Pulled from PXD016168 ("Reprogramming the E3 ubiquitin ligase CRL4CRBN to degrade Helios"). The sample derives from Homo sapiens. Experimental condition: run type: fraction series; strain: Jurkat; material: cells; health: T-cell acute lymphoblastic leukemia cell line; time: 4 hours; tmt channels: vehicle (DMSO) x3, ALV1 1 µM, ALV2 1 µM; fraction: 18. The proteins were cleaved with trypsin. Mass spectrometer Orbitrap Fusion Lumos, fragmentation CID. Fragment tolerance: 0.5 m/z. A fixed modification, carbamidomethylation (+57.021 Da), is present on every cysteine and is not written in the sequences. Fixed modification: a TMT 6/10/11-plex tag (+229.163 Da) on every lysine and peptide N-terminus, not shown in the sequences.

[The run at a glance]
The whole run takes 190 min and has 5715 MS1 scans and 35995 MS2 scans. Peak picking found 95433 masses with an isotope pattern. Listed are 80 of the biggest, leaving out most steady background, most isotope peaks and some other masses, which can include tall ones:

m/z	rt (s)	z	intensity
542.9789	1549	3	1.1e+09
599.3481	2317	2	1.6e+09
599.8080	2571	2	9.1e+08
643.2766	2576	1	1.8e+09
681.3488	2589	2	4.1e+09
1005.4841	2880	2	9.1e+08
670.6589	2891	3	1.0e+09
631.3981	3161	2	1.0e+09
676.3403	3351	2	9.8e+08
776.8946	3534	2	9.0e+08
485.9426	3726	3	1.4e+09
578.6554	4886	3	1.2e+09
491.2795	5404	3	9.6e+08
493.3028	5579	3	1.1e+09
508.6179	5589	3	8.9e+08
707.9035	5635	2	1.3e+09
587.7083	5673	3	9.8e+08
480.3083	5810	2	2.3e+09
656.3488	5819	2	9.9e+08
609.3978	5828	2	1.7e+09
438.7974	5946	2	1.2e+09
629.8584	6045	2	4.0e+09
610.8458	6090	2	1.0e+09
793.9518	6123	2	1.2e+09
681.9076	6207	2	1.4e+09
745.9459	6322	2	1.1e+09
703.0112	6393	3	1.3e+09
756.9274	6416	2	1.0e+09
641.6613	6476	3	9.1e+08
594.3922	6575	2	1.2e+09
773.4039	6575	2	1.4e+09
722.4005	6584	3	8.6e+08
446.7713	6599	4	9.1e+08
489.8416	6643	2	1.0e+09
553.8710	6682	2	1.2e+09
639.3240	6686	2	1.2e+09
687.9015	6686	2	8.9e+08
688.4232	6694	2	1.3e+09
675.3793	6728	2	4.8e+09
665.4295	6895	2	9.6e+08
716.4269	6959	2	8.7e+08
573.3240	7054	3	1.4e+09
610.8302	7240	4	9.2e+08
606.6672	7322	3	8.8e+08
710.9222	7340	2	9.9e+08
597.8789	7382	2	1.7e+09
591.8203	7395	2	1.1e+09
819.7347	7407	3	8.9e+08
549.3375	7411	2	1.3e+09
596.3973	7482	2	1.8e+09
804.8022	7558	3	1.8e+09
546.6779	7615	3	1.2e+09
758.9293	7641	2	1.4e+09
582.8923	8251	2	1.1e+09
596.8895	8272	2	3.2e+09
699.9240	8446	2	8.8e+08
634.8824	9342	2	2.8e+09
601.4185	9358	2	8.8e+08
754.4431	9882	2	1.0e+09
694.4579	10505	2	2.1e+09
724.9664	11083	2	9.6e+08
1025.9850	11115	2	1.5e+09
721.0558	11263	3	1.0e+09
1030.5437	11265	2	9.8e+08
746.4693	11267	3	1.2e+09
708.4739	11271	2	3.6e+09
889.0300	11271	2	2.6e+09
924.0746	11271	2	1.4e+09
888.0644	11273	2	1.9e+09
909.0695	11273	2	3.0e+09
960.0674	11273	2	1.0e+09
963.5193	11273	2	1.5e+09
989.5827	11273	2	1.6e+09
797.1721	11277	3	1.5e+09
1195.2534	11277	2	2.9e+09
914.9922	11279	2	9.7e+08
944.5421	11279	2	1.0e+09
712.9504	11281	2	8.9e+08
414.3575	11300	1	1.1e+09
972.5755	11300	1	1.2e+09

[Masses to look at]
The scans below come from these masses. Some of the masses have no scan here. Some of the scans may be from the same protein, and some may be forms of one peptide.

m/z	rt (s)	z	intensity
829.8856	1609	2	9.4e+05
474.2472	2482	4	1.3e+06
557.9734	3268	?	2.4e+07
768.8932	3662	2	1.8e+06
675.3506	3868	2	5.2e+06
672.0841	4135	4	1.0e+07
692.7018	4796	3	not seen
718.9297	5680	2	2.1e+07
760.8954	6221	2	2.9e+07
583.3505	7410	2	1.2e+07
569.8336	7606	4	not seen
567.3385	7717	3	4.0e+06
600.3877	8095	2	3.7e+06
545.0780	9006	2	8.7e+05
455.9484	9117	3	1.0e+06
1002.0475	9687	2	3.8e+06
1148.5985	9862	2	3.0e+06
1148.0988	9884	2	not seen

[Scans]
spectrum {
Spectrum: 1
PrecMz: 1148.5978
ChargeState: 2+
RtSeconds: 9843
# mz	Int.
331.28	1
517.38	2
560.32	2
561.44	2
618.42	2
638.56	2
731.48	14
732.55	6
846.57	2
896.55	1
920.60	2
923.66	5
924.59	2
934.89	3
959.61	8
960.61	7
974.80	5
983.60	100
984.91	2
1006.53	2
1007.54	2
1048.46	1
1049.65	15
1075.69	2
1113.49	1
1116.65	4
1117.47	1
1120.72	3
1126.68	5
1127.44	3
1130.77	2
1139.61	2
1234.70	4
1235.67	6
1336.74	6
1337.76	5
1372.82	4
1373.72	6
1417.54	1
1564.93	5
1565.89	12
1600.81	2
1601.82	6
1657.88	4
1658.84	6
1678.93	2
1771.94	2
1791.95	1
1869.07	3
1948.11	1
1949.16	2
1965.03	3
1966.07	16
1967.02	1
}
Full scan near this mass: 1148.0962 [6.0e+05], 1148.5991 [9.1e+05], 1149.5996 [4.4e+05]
Peak assignments: 618.42 y5 | 731.48 y6 | 846.57 y7 | 959.61 y8 | 1373.72 y12 | 1601.82 y14 | 1658.84 y15 | 1869.07 y17 | 1966.07 y18 | 983.60 y18^2+ | 331.28 b1 | 638.56 b4 | 923.66 b7 | 1337.76 b11 | 1565.89 b13 | 1678.93 b14 | 974.80 y18-H2O^2+ | 1965.03 a17 | 1139.61 parent-H2O^2+ | 732.55 y6 iso1 | 924.59 b7 iso1 | 1967.02 y18 iso1
Possible sequences: {"TPPLGPMPN(deam)SDIDLSNLER": "50%", "TPPLGPMPNSDIDLSNLER at M+1": "40%"}
The 1 Da shift has two readings: isotope or deamidation.

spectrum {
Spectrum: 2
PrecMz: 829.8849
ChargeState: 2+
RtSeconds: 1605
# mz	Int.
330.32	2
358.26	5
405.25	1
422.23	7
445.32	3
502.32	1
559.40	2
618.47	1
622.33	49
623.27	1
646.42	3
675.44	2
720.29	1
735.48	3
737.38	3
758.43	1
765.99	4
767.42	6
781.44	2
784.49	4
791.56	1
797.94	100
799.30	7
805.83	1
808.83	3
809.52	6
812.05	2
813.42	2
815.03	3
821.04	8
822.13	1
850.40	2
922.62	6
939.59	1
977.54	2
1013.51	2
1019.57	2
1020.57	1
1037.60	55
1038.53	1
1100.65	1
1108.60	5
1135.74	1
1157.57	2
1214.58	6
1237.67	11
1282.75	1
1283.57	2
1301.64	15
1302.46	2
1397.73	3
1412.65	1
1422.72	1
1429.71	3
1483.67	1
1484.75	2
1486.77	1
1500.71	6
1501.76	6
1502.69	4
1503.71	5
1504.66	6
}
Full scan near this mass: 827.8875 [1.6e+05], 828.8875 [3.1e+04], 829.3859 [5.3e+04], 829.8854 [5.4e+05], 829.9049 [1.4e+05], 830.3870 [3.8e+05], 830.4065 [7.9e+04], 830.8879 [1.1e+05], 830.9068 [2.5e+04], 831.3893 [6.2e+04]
Peak assignments: 422.23 y3 | 622.33 y5 | 737.38 y6 | 1013.51 y8 | 1157.57 y10 | 1214.58 y11 | 1301.64 y12 | 358.26 b1 | 445.32 b2 | 559.40 b4 | 646.42 b5 | 809.52 b6 | 922.62 b7 | 1037.60 b8 | 1108.60 b9 | 1237.67 b10 | 1397.73 b11 | 1484.75 b12 | 1019.57 b8-H2O | 781.44 a6 | 821.04 parent-H2O^2+ | 623.27 y5 iso1 | 1038.53 b8 iso1 | 1302.46 y12 iso1
Possible sequences: {"QSGGSYLDAECSR": "99%"}

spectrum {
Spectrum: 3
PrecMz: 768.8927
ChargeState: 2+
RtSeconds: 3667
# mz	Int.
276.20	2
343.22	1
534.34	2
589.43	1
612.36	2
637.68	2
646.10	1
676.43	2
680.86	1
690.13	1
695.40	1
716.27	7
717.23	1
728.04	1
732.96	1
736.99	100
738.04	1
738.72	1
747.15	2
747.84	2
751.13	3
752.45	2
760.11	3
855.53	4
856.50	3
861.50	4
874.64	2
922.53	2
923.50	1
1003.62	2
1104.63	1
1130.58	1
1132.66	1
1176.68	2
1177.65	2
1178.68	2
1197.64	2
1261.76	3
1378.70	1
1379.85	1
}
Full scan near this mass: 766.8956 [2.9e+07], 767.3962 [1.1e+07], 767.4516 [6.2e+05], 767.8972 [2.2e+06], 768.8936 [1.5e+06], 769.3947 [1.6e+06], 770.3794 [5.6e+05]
Peak assignments: 276.20 y2 | 534.34 y4 | 861.50 y7 | 676.43 b4 | 1003.62 b7 | 1132.66 b8 | 1261.76 b9 | 1177.65 y10-NH3 | 760.11 parent-H2O^2+
Possible sequences: {"LM(ox)ADVVEEETR": "90%"}

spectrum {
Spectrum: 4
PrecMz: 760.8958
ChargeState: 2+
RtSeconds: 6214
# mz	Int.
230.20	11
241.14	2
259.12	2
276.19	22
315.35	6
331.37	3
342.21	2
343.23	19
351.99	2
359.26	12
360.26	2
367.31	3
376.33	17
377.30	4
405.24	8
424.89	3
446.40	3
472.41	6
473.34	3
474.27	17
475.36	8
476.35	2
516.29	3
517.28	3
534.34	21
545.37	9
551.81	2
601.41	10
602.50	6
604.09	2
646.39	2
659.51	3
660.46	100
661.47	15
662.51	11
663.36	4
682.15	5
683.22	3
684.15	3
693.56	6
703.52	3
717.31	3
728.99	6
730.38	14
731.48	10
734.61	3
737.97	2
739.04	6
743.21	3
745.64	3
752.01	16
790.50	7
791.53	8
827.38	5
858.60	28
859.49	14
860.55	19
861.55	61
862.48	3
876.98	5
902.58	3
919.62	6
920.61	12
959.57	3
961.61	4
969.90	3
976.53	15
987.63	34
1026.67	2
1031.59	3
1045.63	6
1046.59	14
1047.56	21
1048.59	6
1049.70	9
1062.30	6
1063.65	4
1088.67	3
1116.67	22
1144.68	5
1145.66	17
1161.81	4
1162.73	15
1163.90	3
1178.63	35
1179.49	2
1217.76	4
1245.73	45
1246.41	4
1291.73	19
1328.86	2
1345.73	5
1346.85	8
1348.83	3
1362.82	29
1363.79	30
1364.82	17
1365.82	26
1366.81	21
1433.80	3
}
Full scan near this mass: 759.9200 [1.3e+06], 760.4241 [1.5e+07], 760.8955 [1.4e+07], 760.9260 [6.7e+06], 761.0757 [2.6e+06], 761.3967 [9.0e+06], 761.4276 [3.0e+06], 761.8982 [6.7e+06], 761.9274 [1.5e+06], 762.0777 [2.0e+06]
Against scan 3, this peptide measures about 15.99 Da lighter. Recurring here: that scan's y2, y4 and y7. Shifted by that mass: that scan's b4 to 660.46, b7 to 987.63, b8 to 1116.67, b9 to 1245.73.
Peak assignments: 276.19 y2 | 405.24 y3 | 534.34 y4 | 861.55 y7 | 976.53 y8 | 1047.56 y9 | 1178.63 y10 | 343.23 b1 | 474.27 b2 | 545.37 b3 | 660.46 b4 | 858.60 b6 | 987.63 b7 | 1116.67 b8 | 1245.73 b9 | 1346.85 b10 | 516.29 y4-H2O | 646.39 y5-NH3 | 315.35 a1 | 446.40 a2 | 1088.67 a8 | 1217.76 a9 | 752.01 parent-H2O^2+ | 661.47 b4 iso1 | 859.49 b6 iso1 | 862.48 y7 iso1 | 1048.59 y9 iso1 | 1179.49 y10 iso1
Possible sequences: {"LMADVVEEETR": "99%"}

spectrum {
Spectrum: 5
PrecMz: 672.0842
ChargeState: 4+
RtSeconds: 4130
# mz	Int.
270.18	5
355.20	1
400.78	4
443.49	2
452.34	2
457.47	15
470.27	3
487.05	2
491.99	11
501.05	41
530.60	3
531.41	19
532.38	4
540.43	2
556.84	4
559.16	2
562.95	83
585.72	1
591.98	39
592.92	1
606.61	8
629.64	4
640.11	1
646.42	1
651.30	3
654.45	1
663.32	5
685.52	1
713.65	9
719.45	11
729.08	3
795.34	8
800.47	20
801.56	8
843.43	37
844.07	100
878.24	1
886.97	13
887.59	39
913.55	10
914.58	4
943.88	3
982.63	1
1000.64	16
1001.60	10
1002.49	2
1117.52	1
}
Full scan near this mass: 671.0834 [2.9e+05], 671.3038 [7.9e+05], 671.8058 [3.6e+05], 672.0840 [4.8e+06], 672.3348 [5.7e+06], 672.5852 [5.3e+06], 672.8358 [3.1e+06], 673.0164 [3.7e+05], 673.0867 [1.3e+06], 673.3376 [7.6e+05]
Peak assignments: 606.61 y9^2+ | 663.32 y10^2+ | 713.65 y11^2+ | 795.34 y12^2+ | 530.60 y12^3+ | 843.43 y13^2+ | 562.95 y13^3+ | 886.97 y14^2+ | 591.98 y14^3+ | 943.88 y15^2+ | 629.64 y15^3+ | 719.45 y18^3+ | 531.41 b3 | 800.47 b6 | 400.78 b6^2+ | 913.55 b7 | 457.47 b7^2+ | 1000.64 b8 | 501.05 b8^2+ | 270.18 y2-H2O | 729.08 b12-H2O^2+ | 532.38 b3 iso1 | 801.56 b6 iso1 | 914.58 b7 iso1 | 1001.60 b8 iso1
Possible sequences: {"ETAPGDISPYTIPEEDRHCIR": "99%"}

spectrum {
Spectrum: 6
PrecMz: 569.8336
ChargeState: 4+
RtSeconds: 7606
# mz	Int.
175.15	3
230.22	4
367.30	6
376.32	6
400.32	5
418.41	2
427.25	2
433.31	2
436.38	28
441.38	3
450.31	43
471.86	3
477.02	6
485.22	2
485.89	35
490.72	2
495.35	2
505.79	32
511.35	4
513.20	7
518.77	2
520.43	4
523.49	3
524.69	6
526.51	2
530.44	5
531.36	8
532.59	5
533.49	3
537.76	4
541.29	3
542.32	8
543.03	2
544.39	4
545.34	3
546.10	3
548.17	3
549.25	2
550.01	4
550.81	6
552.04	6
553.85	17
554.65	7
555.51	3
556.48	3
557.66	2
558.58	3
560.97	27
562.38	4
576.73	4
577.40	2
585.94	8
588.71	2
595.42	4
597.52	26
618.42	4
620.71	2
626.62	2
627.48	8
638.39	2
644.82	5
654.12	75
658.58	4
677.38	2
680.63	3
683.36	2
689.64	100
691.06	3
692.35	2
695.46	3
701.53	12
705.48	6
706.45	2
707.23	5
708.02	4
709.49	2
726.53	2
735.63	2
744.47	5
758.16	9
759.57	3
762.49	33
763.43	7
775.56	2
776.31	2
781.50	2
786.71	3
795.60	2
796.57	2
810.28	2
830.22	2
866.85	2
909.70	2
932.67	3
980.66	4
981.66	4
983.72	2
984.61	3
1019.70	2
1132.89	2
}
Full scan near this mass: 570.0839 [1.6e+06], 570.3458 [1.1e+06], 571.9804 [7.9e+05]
Peak assignments: 175.15 y1 | 530.44 y4 | 627.48 y5 | 597.52 y10^2+ | 654.12 y11^2+ | 436.38 y11^3+ | 689.64 y12^2+ | 758.16 y13^2+ | 531.36 b3 | 618.42 b4 | 705.48 b5 | 762.49 b6 | 450.31 b7^2+ | 485.89 b8^2+ | 542.32 b9^2+ | 701.53 b18^3+ | 505.79 y13^3+ or y8^2+ | 553.85 y9^2+ or y15^3+ | 706.45 b5 iso1 | 763.43 b6 iso1
Possible sequences: {"AVMSSGHALSPIIRPLLER": "99%"}

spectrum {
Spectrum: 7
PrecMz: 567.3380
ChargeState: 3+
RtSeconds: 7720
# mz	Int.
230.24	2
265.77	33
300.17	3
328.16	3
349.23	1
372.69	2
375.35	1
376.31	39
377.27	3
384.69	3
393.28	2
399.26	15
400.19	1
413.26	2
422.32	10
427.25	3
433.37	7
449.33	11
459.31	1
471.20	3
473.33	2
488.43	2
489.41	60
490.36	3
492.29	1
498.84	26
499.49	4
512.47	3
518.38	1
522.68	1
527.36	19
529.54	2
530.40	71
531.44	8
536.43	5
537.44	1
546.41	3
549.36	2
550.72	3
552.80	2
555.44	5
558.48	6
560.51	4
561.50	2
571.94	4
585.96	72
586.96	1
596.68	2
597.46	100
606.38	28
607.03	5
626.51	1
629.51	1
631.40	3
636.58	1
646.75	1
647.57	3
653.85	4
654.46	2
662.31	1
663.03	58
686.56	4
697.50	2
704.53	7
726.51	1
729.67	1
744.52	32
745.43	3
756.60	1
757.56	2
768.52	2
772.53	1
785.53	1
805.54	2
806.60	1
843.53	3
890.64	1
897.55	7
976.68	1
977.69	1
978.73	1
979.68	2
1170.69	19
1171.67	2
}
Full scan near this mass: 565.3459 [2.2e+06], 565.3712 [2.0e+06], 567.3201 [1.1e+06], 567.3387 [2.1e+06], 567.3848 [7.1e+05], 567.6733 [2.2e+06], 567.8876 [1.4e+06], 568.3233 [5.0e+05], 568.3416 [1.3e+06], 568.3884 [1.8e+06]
Peak assignments: 376.31 y1 | 489.41 y2 | 560.51 y3 | 647.57 y4 | 704.53 y5 | 697.50 b5 | 897.55 b7 | 449.33 b7^2+ | 498.84 b8^2+ | 527.36 b9^2+ | 606.38 b11^2+ | 663.03 b12^2+ | 686.56 y5-H2O | 1170.69 y10-NH3 | 597.46 b11-H2O^2+ | 377.27 y1 iso1 | 490.36 y2 iso1 | 1171.67 y10-NH3 iso1
Possible sequences: {"EPGLAAEVGSALK": "99%"}

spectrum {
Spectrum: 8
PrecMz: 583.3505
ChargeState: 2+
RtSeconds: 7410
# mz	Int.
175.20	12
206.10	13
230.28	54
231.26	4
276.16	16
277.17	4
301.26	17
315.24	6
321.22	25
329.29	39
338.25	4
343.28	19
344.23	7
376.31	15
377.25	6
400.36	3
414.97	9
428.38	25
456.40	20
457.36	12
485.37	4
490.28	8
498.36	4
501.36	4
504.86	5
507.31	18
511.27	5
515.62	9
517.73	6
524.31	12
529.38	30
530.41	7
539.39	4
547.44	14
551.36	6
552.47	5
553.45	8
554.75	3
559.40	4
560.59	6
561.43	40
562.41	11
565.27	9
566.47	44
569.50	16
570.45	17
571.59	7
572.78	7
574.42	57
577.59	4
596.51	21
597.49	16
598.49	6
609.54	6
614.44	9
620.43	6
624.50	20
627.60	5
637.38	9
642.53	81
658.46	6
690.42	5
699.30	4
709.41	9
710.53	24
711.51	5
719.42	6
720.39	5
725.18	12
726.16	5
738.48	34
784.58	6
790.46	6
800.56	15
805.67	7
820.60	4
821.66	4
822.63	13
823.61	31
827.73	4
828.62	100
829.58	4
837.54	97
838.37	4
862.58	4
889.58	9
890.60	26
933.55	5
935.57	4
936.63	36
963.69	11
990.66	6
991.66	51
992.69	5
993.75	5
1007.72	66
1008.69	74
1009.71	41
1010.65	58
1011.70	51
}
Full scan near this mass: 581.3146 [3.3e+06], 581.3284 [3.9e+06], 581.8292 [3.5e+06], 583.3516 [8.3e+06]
Peak assignments: 175.20 y1 | 338.25 y2 | 524.31 y3 | 637.38 y4 | 738.48 y5 | 837.54 y6 | 329.29 b1 | 428.38 b2 | 529.38 b3 | 642.53 b4 | 828.62 b5 | 991.66 b6 | 321.22 y2-NH3 | 507.31 y3-NH3 | 620.43 y4-NH3 | 820.60 y6-NH3 | 624.50 b4-H2O | 301.26 a1 | 400.36 a2 | 501.36 a3 | 800.56 a5 | 963.69 a6 | 574.42 parent-H2O^2+ | 530.41 b3 iso1 | 829.58 b5 iso1 | 838.37 y6 iso1 | 992.69 b6 iso1
Possible sequences: {"VVTLWYR": "99%"}

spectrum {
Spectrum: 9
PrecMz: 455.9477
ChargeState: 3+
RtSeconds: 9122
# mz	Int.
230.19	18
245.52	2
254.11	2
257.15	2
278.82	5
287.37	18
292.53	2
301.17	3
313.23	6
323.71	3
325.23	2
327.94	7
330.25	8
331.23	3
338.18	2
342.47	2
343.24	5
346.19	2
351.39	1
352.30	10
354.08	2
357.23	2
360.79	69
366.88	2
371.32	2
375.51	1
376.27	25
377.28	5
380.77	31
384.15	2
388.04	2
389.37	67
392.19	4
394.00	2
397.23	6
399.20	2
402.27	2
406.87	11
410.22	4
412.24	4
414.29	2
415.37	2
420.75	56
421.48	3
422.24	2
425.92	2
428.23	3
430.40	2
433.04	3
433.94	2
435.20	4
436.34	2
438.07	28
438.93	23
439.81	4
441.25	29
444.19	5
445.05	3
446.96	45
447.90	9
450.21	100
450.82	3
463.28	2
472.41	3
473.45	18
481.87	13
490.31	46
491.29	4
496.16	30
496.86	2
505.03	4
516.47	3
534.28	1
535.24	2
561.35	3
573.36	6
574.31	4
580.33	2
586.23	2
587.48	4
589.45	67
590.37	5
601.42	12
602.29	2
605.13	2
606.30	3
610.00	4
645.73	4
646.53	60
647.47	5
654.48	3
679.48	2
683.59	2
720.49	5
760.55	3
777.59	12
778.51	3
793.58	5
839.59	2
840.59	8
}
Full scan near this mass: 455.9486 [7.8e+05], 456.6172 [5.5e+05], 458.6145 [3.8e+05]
Peak assignments: 376.27 y1 | 573.36 y3 | 287.37 y3^2+ | 720.49 y4 | 360.79 y4^2+ | 777.59 y5 | 389.37 y5^2+ | 589.45 b3 | 646.53 b4 | 793.58 b5 | 496.16 b7^2+ | 490.31 y2 or b2 | 450.21 parent-H2O^3+ | 590.37 b3 iso1 | 647.47 b4 iso1 | 778.51 y5 iso1
Possible sequences: {"FLVGFT(-h2o)NK": "90%"}

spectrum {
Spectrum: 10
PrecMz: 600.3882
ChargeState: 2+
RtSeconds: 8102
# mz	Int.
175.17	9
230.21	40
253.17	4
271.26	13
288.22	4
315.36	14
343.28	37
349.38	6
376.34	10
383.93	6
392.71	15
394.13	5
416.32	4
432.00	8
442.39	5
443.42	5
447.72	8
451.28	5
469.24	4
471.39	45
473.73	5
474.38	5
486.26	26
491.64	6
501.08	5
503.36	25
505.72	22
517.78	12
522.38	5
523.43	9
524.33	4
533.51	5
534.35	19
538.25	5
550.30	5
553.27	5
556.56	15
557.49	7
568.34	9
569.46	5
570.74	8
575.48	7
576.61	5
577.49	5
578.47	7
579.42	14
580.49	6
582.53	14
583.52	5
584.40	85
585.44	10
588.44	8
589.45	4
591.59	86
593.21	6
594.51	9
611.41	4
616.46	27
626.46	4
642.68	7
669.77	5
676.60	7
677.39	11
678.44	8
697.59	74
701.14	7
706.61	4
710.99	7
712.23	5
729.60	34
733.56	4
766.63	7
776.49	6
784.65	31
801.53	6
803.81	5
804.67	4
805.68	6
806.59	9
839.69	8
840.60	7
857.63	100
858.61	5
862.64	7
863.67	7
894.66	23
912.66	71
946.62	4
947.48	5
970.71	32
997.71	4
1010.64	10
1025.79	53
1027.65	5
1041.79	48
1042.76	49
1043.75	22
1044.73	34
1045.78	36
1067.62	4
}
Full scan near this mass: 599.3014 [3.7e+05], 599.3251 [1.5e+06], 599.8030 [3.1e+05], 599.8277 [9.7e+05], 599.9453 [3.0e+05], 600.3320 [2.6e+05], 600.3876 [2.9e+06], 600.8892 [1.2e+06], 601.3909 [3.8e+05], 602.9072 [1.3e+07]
Peak assignments: 175.17 y1 | 288.22 y2 | 416.32 y3 | 503.36 y4 | 616.46 y5 | 729.60 y6 | 857.63 y7 | 343.28 b1 | 471.39 b2 | 584.40 b3 | 697.59 b4 | 784.65 b5 | 912.66 b6 | 1025.79 b7 | 271.26 y2-NH3 | 486.26 y4-NH3 | 766.63 b5-H2O | 894.66 b6-H2O | 315.36 a1 | 443.42 a2 | 556.56 a3 | 997.71 a7 | 591.59 parent-H2O^2+ | 585.44 b3 iso1 | 858.61 y7 iso1
Possible sequences: {"LQLLSQIR": "99%"}

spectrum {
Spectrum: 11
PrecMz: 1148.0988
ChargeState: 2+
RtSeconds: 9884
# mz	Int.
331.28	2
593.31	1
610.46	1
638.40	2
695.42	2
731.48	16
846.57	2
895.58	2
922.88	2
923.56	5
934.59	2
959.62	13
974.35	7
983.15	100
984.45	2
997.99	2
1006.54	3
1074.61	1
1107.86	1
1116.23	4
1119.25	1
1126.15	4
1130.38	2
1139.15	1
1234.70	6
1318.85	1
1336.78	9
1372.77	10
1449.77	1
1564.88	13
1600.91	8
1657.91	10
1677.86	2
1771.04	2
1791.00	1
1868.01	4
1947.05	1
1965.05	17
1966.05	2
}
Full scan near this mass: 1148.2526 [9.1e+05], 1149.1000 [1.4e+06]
Peak assignments: 731.48 y6 | 846.57 y7 | 959.62 y8 | 1372.77 y12 | 1600.91 y14 | 1657.91 y15 | 1868.01 y17 | 1965.05 y18 | 983.15 y18^2+ | 331.28 b1 | 923.56 b7 | 1336.78 b11 | 1564.88 b13 | 1947.05 y18-H2O | 974.35 y18-H2O^2+ | 1966.05 y18 iso1
Possible sequences: {"TPPLGPMPNSDIDLSNLER": "99%"}

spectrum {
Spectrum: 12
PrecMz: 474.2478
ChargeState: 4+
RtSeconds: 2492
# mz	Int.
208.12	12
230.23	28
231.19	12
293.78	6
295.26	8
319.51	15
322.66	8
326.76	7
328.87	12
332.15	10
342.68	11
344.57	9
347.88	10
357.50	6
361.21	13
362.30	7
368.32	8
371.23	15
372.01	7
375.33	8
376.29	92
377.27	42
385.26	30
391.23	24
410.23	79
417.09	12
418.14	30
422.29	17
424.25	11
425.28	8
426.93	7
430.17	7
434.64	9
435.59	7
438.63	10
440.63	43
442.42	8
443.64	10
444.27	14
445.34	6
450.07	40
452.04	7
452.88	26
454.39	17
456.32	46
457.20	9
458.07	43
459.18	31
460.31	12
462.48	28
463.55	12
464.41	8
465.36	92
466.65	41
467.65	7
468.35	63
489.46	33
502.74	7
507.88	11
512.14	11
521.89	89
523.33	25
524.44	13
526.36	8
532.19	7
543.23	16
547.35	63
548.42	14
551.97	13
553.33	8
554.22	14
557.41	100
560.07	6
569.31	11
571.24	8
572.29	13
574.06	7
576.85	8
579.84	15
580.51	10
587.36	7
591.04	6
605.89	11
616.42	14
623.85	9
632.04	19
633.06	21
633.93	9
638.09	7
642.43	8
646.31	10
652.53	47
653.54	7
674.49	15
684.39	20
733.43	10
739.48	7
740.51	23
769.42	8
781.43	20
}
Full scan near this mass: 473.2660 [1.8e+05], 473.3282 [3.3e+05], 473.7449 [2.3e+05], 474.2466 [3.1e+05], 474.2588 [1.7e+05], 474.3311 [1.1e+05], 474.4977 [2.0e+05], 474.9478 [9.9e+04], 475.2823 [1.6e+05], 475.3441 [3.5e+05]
Peak assignments: 361.21 y2 | 547.35 y3 | 684.39 y4 | 781.43 y5 | 426.93 y6^2+ | 526.36 y8^2+ | 591.04 y9^2+ | 458.07 b6^2+ | 521.89 b7^2+ | 557.41 b8^2+ | 605.89 b9^2+ | 674.49 b10^2+ | 450.07 b10^3+ | 548.42 y3 iso1
Possible sequences: {"RAEQEAQAPHWWR": "99%"}

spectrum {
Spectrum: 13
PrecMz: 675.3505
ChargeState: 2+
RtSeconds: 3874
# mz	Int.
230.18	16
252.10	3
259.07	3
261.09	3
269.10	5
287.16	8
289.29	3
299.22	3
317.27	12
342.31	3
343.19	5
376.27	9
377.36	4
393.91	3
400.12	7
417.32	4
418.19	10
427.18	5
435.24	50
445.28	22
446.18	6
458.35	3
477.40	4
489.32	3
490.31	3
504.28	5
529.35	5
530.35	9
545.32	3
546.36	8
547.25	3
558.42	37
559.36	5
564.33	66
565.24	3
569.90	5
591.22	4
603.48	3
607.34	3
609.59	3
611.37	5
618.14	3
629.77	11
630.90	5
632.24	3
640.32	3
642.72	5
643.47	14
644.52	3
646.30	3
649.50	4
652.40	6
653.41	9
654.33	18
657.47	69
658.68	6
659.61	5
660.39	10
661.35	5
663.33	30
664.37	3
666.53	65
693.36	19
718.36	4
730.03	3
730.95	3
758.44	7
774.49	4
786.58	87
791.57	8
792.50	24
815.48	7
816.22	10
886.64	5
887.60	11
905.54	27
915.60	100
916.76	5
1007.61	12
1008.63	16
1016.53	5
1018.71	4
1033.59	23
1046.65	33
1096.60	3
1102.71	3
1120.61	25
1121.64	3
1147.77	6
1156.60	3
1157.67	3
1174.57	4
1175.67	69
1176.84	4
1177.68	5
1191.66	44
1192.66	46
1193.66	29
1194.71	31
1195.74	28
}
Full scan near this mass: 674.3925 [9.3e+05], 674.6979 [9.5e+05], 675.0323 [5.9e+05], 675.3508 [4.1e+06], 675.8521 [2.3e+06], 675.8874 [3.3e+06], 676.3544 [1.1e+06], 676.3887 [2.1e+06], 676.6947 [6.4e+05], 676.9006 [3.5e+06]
Peak assignments: 435.24 y3 | 564.33 y4 | 693.36 y5 | 792.50 y6 | 905.54 y7 | 1033.59 y8 | 317.27 b1 | 445.28 b2 | 558.42 b3 | 657.47 b4 | 786.58 b5 | 915.60 b6 | 1046.65 b7 | 1175.67 b8 | 418.19 y3-NH3 | 546.36 y4-H2O | 774.49 y6-H2O | 1016.53 y8-NH3 | 289.29 a1 | 530.35 a3 | 887.60 a6 or y7-H2O | 666.53 parent-H2O^2+ | 446.18 b2 iso1 | 559.36 b3 iso1 | 565.24 y4 iso1 | 916.76 b6 iso1 | 1176.84 b8 iso1
Possible sequences: {"SQLVEEMER": "99%"}

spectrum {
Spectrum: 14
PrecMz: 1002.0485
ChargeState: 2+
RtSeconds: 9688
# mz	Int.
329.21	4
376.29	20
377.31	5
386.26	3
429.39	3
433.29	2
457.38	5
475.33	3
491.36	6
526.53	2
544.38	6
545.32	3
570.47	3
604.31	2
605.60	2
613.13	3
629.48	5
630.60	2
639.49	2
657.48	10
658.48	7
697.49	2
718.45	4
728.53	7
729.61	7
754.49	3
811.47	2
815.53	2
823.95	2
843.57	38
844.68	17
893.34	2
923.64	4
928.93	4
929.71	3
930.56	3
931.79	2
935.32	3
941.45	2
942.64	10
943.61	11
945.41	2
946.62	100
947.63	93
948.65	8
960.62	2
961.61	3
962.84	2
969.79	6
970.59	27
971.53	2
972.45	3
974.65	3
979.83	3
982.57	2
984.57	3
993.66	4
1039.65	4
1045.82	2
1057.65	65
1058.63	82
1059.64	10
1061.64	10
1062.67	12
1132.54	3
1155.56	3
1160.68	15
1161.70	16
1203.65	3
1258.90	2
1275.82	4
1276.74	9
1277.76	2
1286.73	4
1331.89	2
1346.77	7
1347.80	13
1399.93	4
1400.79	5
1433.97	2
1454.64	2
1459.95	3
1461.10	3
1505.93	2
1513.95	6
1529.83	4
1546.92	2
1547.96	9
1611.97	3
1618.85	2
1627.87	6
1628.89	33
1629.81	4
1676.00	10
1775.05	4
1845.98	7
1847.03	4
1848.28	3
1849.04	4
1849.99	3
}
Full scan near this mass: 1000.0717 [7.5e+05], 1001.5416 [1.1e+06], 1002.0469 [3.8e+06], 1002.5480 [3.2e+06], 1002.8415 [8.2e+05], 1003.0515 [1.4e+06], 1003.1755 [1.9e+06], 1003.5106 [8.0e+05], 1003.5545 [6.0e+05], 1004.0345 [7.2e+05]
Peak assignments: 376.29 y1 | 491.36 y2 | 718.45 y4 | 946.62 y6 | 1061.64 y7 | 1160.68 y8 | 1275.82 y9 | 1346.77 y10 | 1459.95 y11 | 1546.92 y12 | 329.21 b1 | 386.26 b2 | 457.38 b3 | 544.38 b4 | 657.48 b5 | 728.53 b6 | 843.57 b7 | 942.64 b8 | 1057.65 b9 | 1399.93 b12 | 1627.87 b14 | 1529.83 y12-NH3 | 639.49 b5-H2O | 1039.65 b9-H2O | 429.39 a3 | 629.48 a5 | 377.31 y1 iso1 | 844.68 b7 iso1 | 1461.10 y11 iso1
Possible sequences: {"VGASLADVDPMNIDK": "99%"}

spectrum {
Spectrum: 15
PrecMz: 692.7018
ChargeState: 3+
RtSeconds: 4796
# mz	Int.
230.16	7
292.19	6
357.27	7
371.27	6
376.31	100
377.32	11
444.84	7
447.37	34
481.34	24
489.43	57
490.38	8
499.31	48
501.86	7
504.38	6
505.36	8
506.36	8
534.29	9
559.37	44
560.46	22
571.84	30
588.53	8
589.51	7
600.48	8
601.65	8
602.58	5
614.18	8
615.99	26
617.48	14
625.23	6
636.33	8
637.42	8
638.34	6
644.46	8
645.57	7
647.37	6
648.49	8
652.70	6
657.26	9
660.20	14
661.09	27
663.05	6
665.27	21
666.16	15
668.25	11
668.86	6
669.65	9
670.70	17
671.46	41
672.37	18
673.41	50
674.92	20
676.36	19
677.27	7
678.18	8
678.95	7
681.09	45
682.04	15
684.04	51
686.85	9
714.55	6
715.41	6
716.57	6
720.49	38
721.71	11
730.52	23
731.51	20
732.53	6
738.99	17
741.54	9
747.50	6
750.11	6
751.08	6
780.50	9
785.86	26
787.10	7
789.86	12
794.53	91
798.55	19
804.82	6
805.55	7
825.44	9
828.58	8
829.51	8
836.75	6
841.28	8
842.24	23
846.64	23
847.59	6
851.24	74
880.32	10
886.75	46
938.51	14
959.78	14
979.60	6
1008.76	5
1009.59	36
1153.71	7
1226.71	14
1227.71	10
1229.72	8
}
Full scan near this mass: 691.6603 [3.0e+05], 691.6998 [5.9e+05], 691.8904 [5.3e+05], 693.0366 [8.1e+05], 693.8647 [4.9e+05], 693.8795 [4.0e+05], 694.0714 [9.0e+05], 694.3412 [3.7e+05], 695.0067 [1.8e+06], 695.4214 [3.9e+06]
Peak assignments: 376.31 y1 | 489.43 y2 | 617.48 y3 | 731.51 y4 | 846.64 y5 | 750.11 y10^2+ | 798.55 y11^2+ | 481.34 b2 | 741.54 b4 | 371.27 b4^2+ | 444.84 b5^2+ | 501.86 b6^2+ | 559.37 b7^2+ | 615.99 b8^2+ | 673.41 b9^2+ | 730.52 b10^2+ | 794.53 b11^2+ | 851.24 b12^2+ | 600.48 y3-NH3 | 714.55 y4-NH3 | 828.58 y5-H2O | 686.85 parent-H2O^3+ | 377.32 y1 iso1 | 490.38 y2 iso1 | 732.53 y4 iso1 | 847.59 y5 iso1
Possible sequences: {"NHPYFNDLDNQIK": "99%"}

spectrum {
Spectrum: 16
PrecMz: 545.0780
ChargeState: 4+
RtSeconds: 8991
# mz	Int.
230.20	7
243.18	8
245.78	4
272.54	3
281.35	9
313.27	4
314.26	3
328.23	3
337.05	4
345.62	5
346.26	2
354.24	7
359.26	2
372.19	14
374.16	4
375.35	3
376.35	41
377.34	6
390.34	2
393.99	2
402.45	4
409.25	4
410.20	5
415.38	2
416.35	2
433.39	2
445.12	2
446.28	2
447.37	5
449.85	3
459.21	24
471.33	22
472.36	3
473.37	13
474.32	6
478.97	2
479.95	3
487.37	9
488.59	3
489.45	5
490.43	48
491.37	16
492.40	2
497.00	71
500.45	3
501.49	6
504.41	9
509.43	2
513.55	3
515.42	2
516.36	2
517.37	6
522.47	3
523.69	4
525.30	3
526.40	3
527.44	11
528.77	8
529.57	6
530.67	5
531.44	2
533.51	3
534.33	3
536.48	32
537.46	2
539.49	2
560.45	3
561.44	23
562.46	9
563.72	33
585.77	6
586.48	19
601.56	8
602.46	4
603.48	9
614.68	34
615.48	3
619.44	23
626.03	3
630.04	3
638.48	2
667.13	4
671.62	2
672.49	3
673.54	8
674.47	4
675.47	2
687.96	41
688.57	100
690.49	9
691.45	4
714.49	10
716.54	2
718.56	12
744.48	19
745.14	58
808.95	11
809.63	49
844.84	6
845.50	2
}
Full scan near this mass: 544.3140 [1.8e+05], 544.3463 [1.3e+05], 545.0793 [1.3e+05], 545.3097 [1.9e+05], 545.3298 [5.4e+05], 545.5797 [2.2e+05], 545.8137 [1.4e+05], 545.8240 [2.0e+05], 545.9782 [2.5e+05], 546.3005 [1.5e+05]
Peak assignments: 376.35 y1 | 490.43 y2 | 561.44 y3 | 281.35 y3^2+ | 690.49 y4 | 504.41 y7^2+ | 603.48 y9^2+ | 536.48 b5^2+ | 614.68 b7^2+ | 687.96 b8^2+ | 744.48 b9^2+ | 808.95 b10^2+ | 473.37 y2-NH3 | 673.54 y4-NH3 | 377.34 y1 iso1 | 491.37 y2 iso1 | 562.46 y3 iso1 | 674.47 y4-NH3 iso1 | 691.45 y4 iso1
Possible sequences: {"KQQEVVGFLEANK": "95%"}

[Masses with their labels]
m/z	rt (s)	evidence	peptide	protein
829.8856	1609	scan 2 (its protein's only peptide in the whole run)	QSGGSYLDAECSR	SNRNP48 (rests on one peptide)
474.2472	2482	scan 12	RAEQEAQAPHWWR	MRPL38
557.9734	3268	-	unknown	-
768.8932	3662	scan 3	LM(ox)ADVVEEETR	DCP1A
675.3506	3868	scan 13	SQLVEEMER	ATAD2B
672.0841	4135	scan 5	ETAPGDISPYTIPEEDRHCIR	IPO7
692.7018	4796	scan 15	NHPYFNDLDNQIK	CDK1
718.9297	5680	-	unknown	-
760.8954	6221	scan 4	LMADVVEEETR	DCP1A
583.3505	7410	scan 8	VVTLWYR	CDK1 (or a close relative)
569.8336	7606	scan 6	AVMSSGHALSPIIRPLLER	ATAD2B
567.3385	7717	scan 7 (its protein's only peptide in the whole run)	EPGLAAEVGSALK	PNMA8A (rests on one peptide)
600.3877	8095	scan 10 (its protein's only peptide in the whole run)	LQLLSQIR	KAT14 (rests on one peptide)
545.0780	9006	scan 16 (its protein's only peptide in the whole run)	KQQEVVGFLEANK	SH3BGR (rests on one peptide)
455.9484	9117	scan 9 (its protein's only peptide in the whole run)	FLVGFT(-h2o)NK	SSR1 (rests on one peptide)
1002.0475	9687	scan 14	VGASLADVDPMNIDK	ATAD2B
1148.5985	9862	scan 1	TPPLGPMPN(deam)SDIDLSNLER (uncertain)	MRPL38
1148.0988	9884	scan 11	TPPLGPMPNSDIDLSNLER	MRPL38

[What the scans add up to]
- Scans 1, 11 and 12: 2 peptides of Large ribosomal subunit protein mL38 (MRPL38, Q96DV4). These scans cover residues 29-47 and 60-72 of its 380 residues.
- Scans 6, 13 and 14: 3 peptides of ATPase family AAA domain-containing protein 2B (ATAD2B, Q9ULI0). These scans cover residues 381-395, 667-685 and 1441-1449 of its 1458 residues.
- Scans 8 and 15: 2 peptides of Cyclin-dependent kinase 1 (CDK1, P06493). These scans cover residues 164-170 and 283-295 of its 297 residues. 1 of the peptides could also come from a close relative.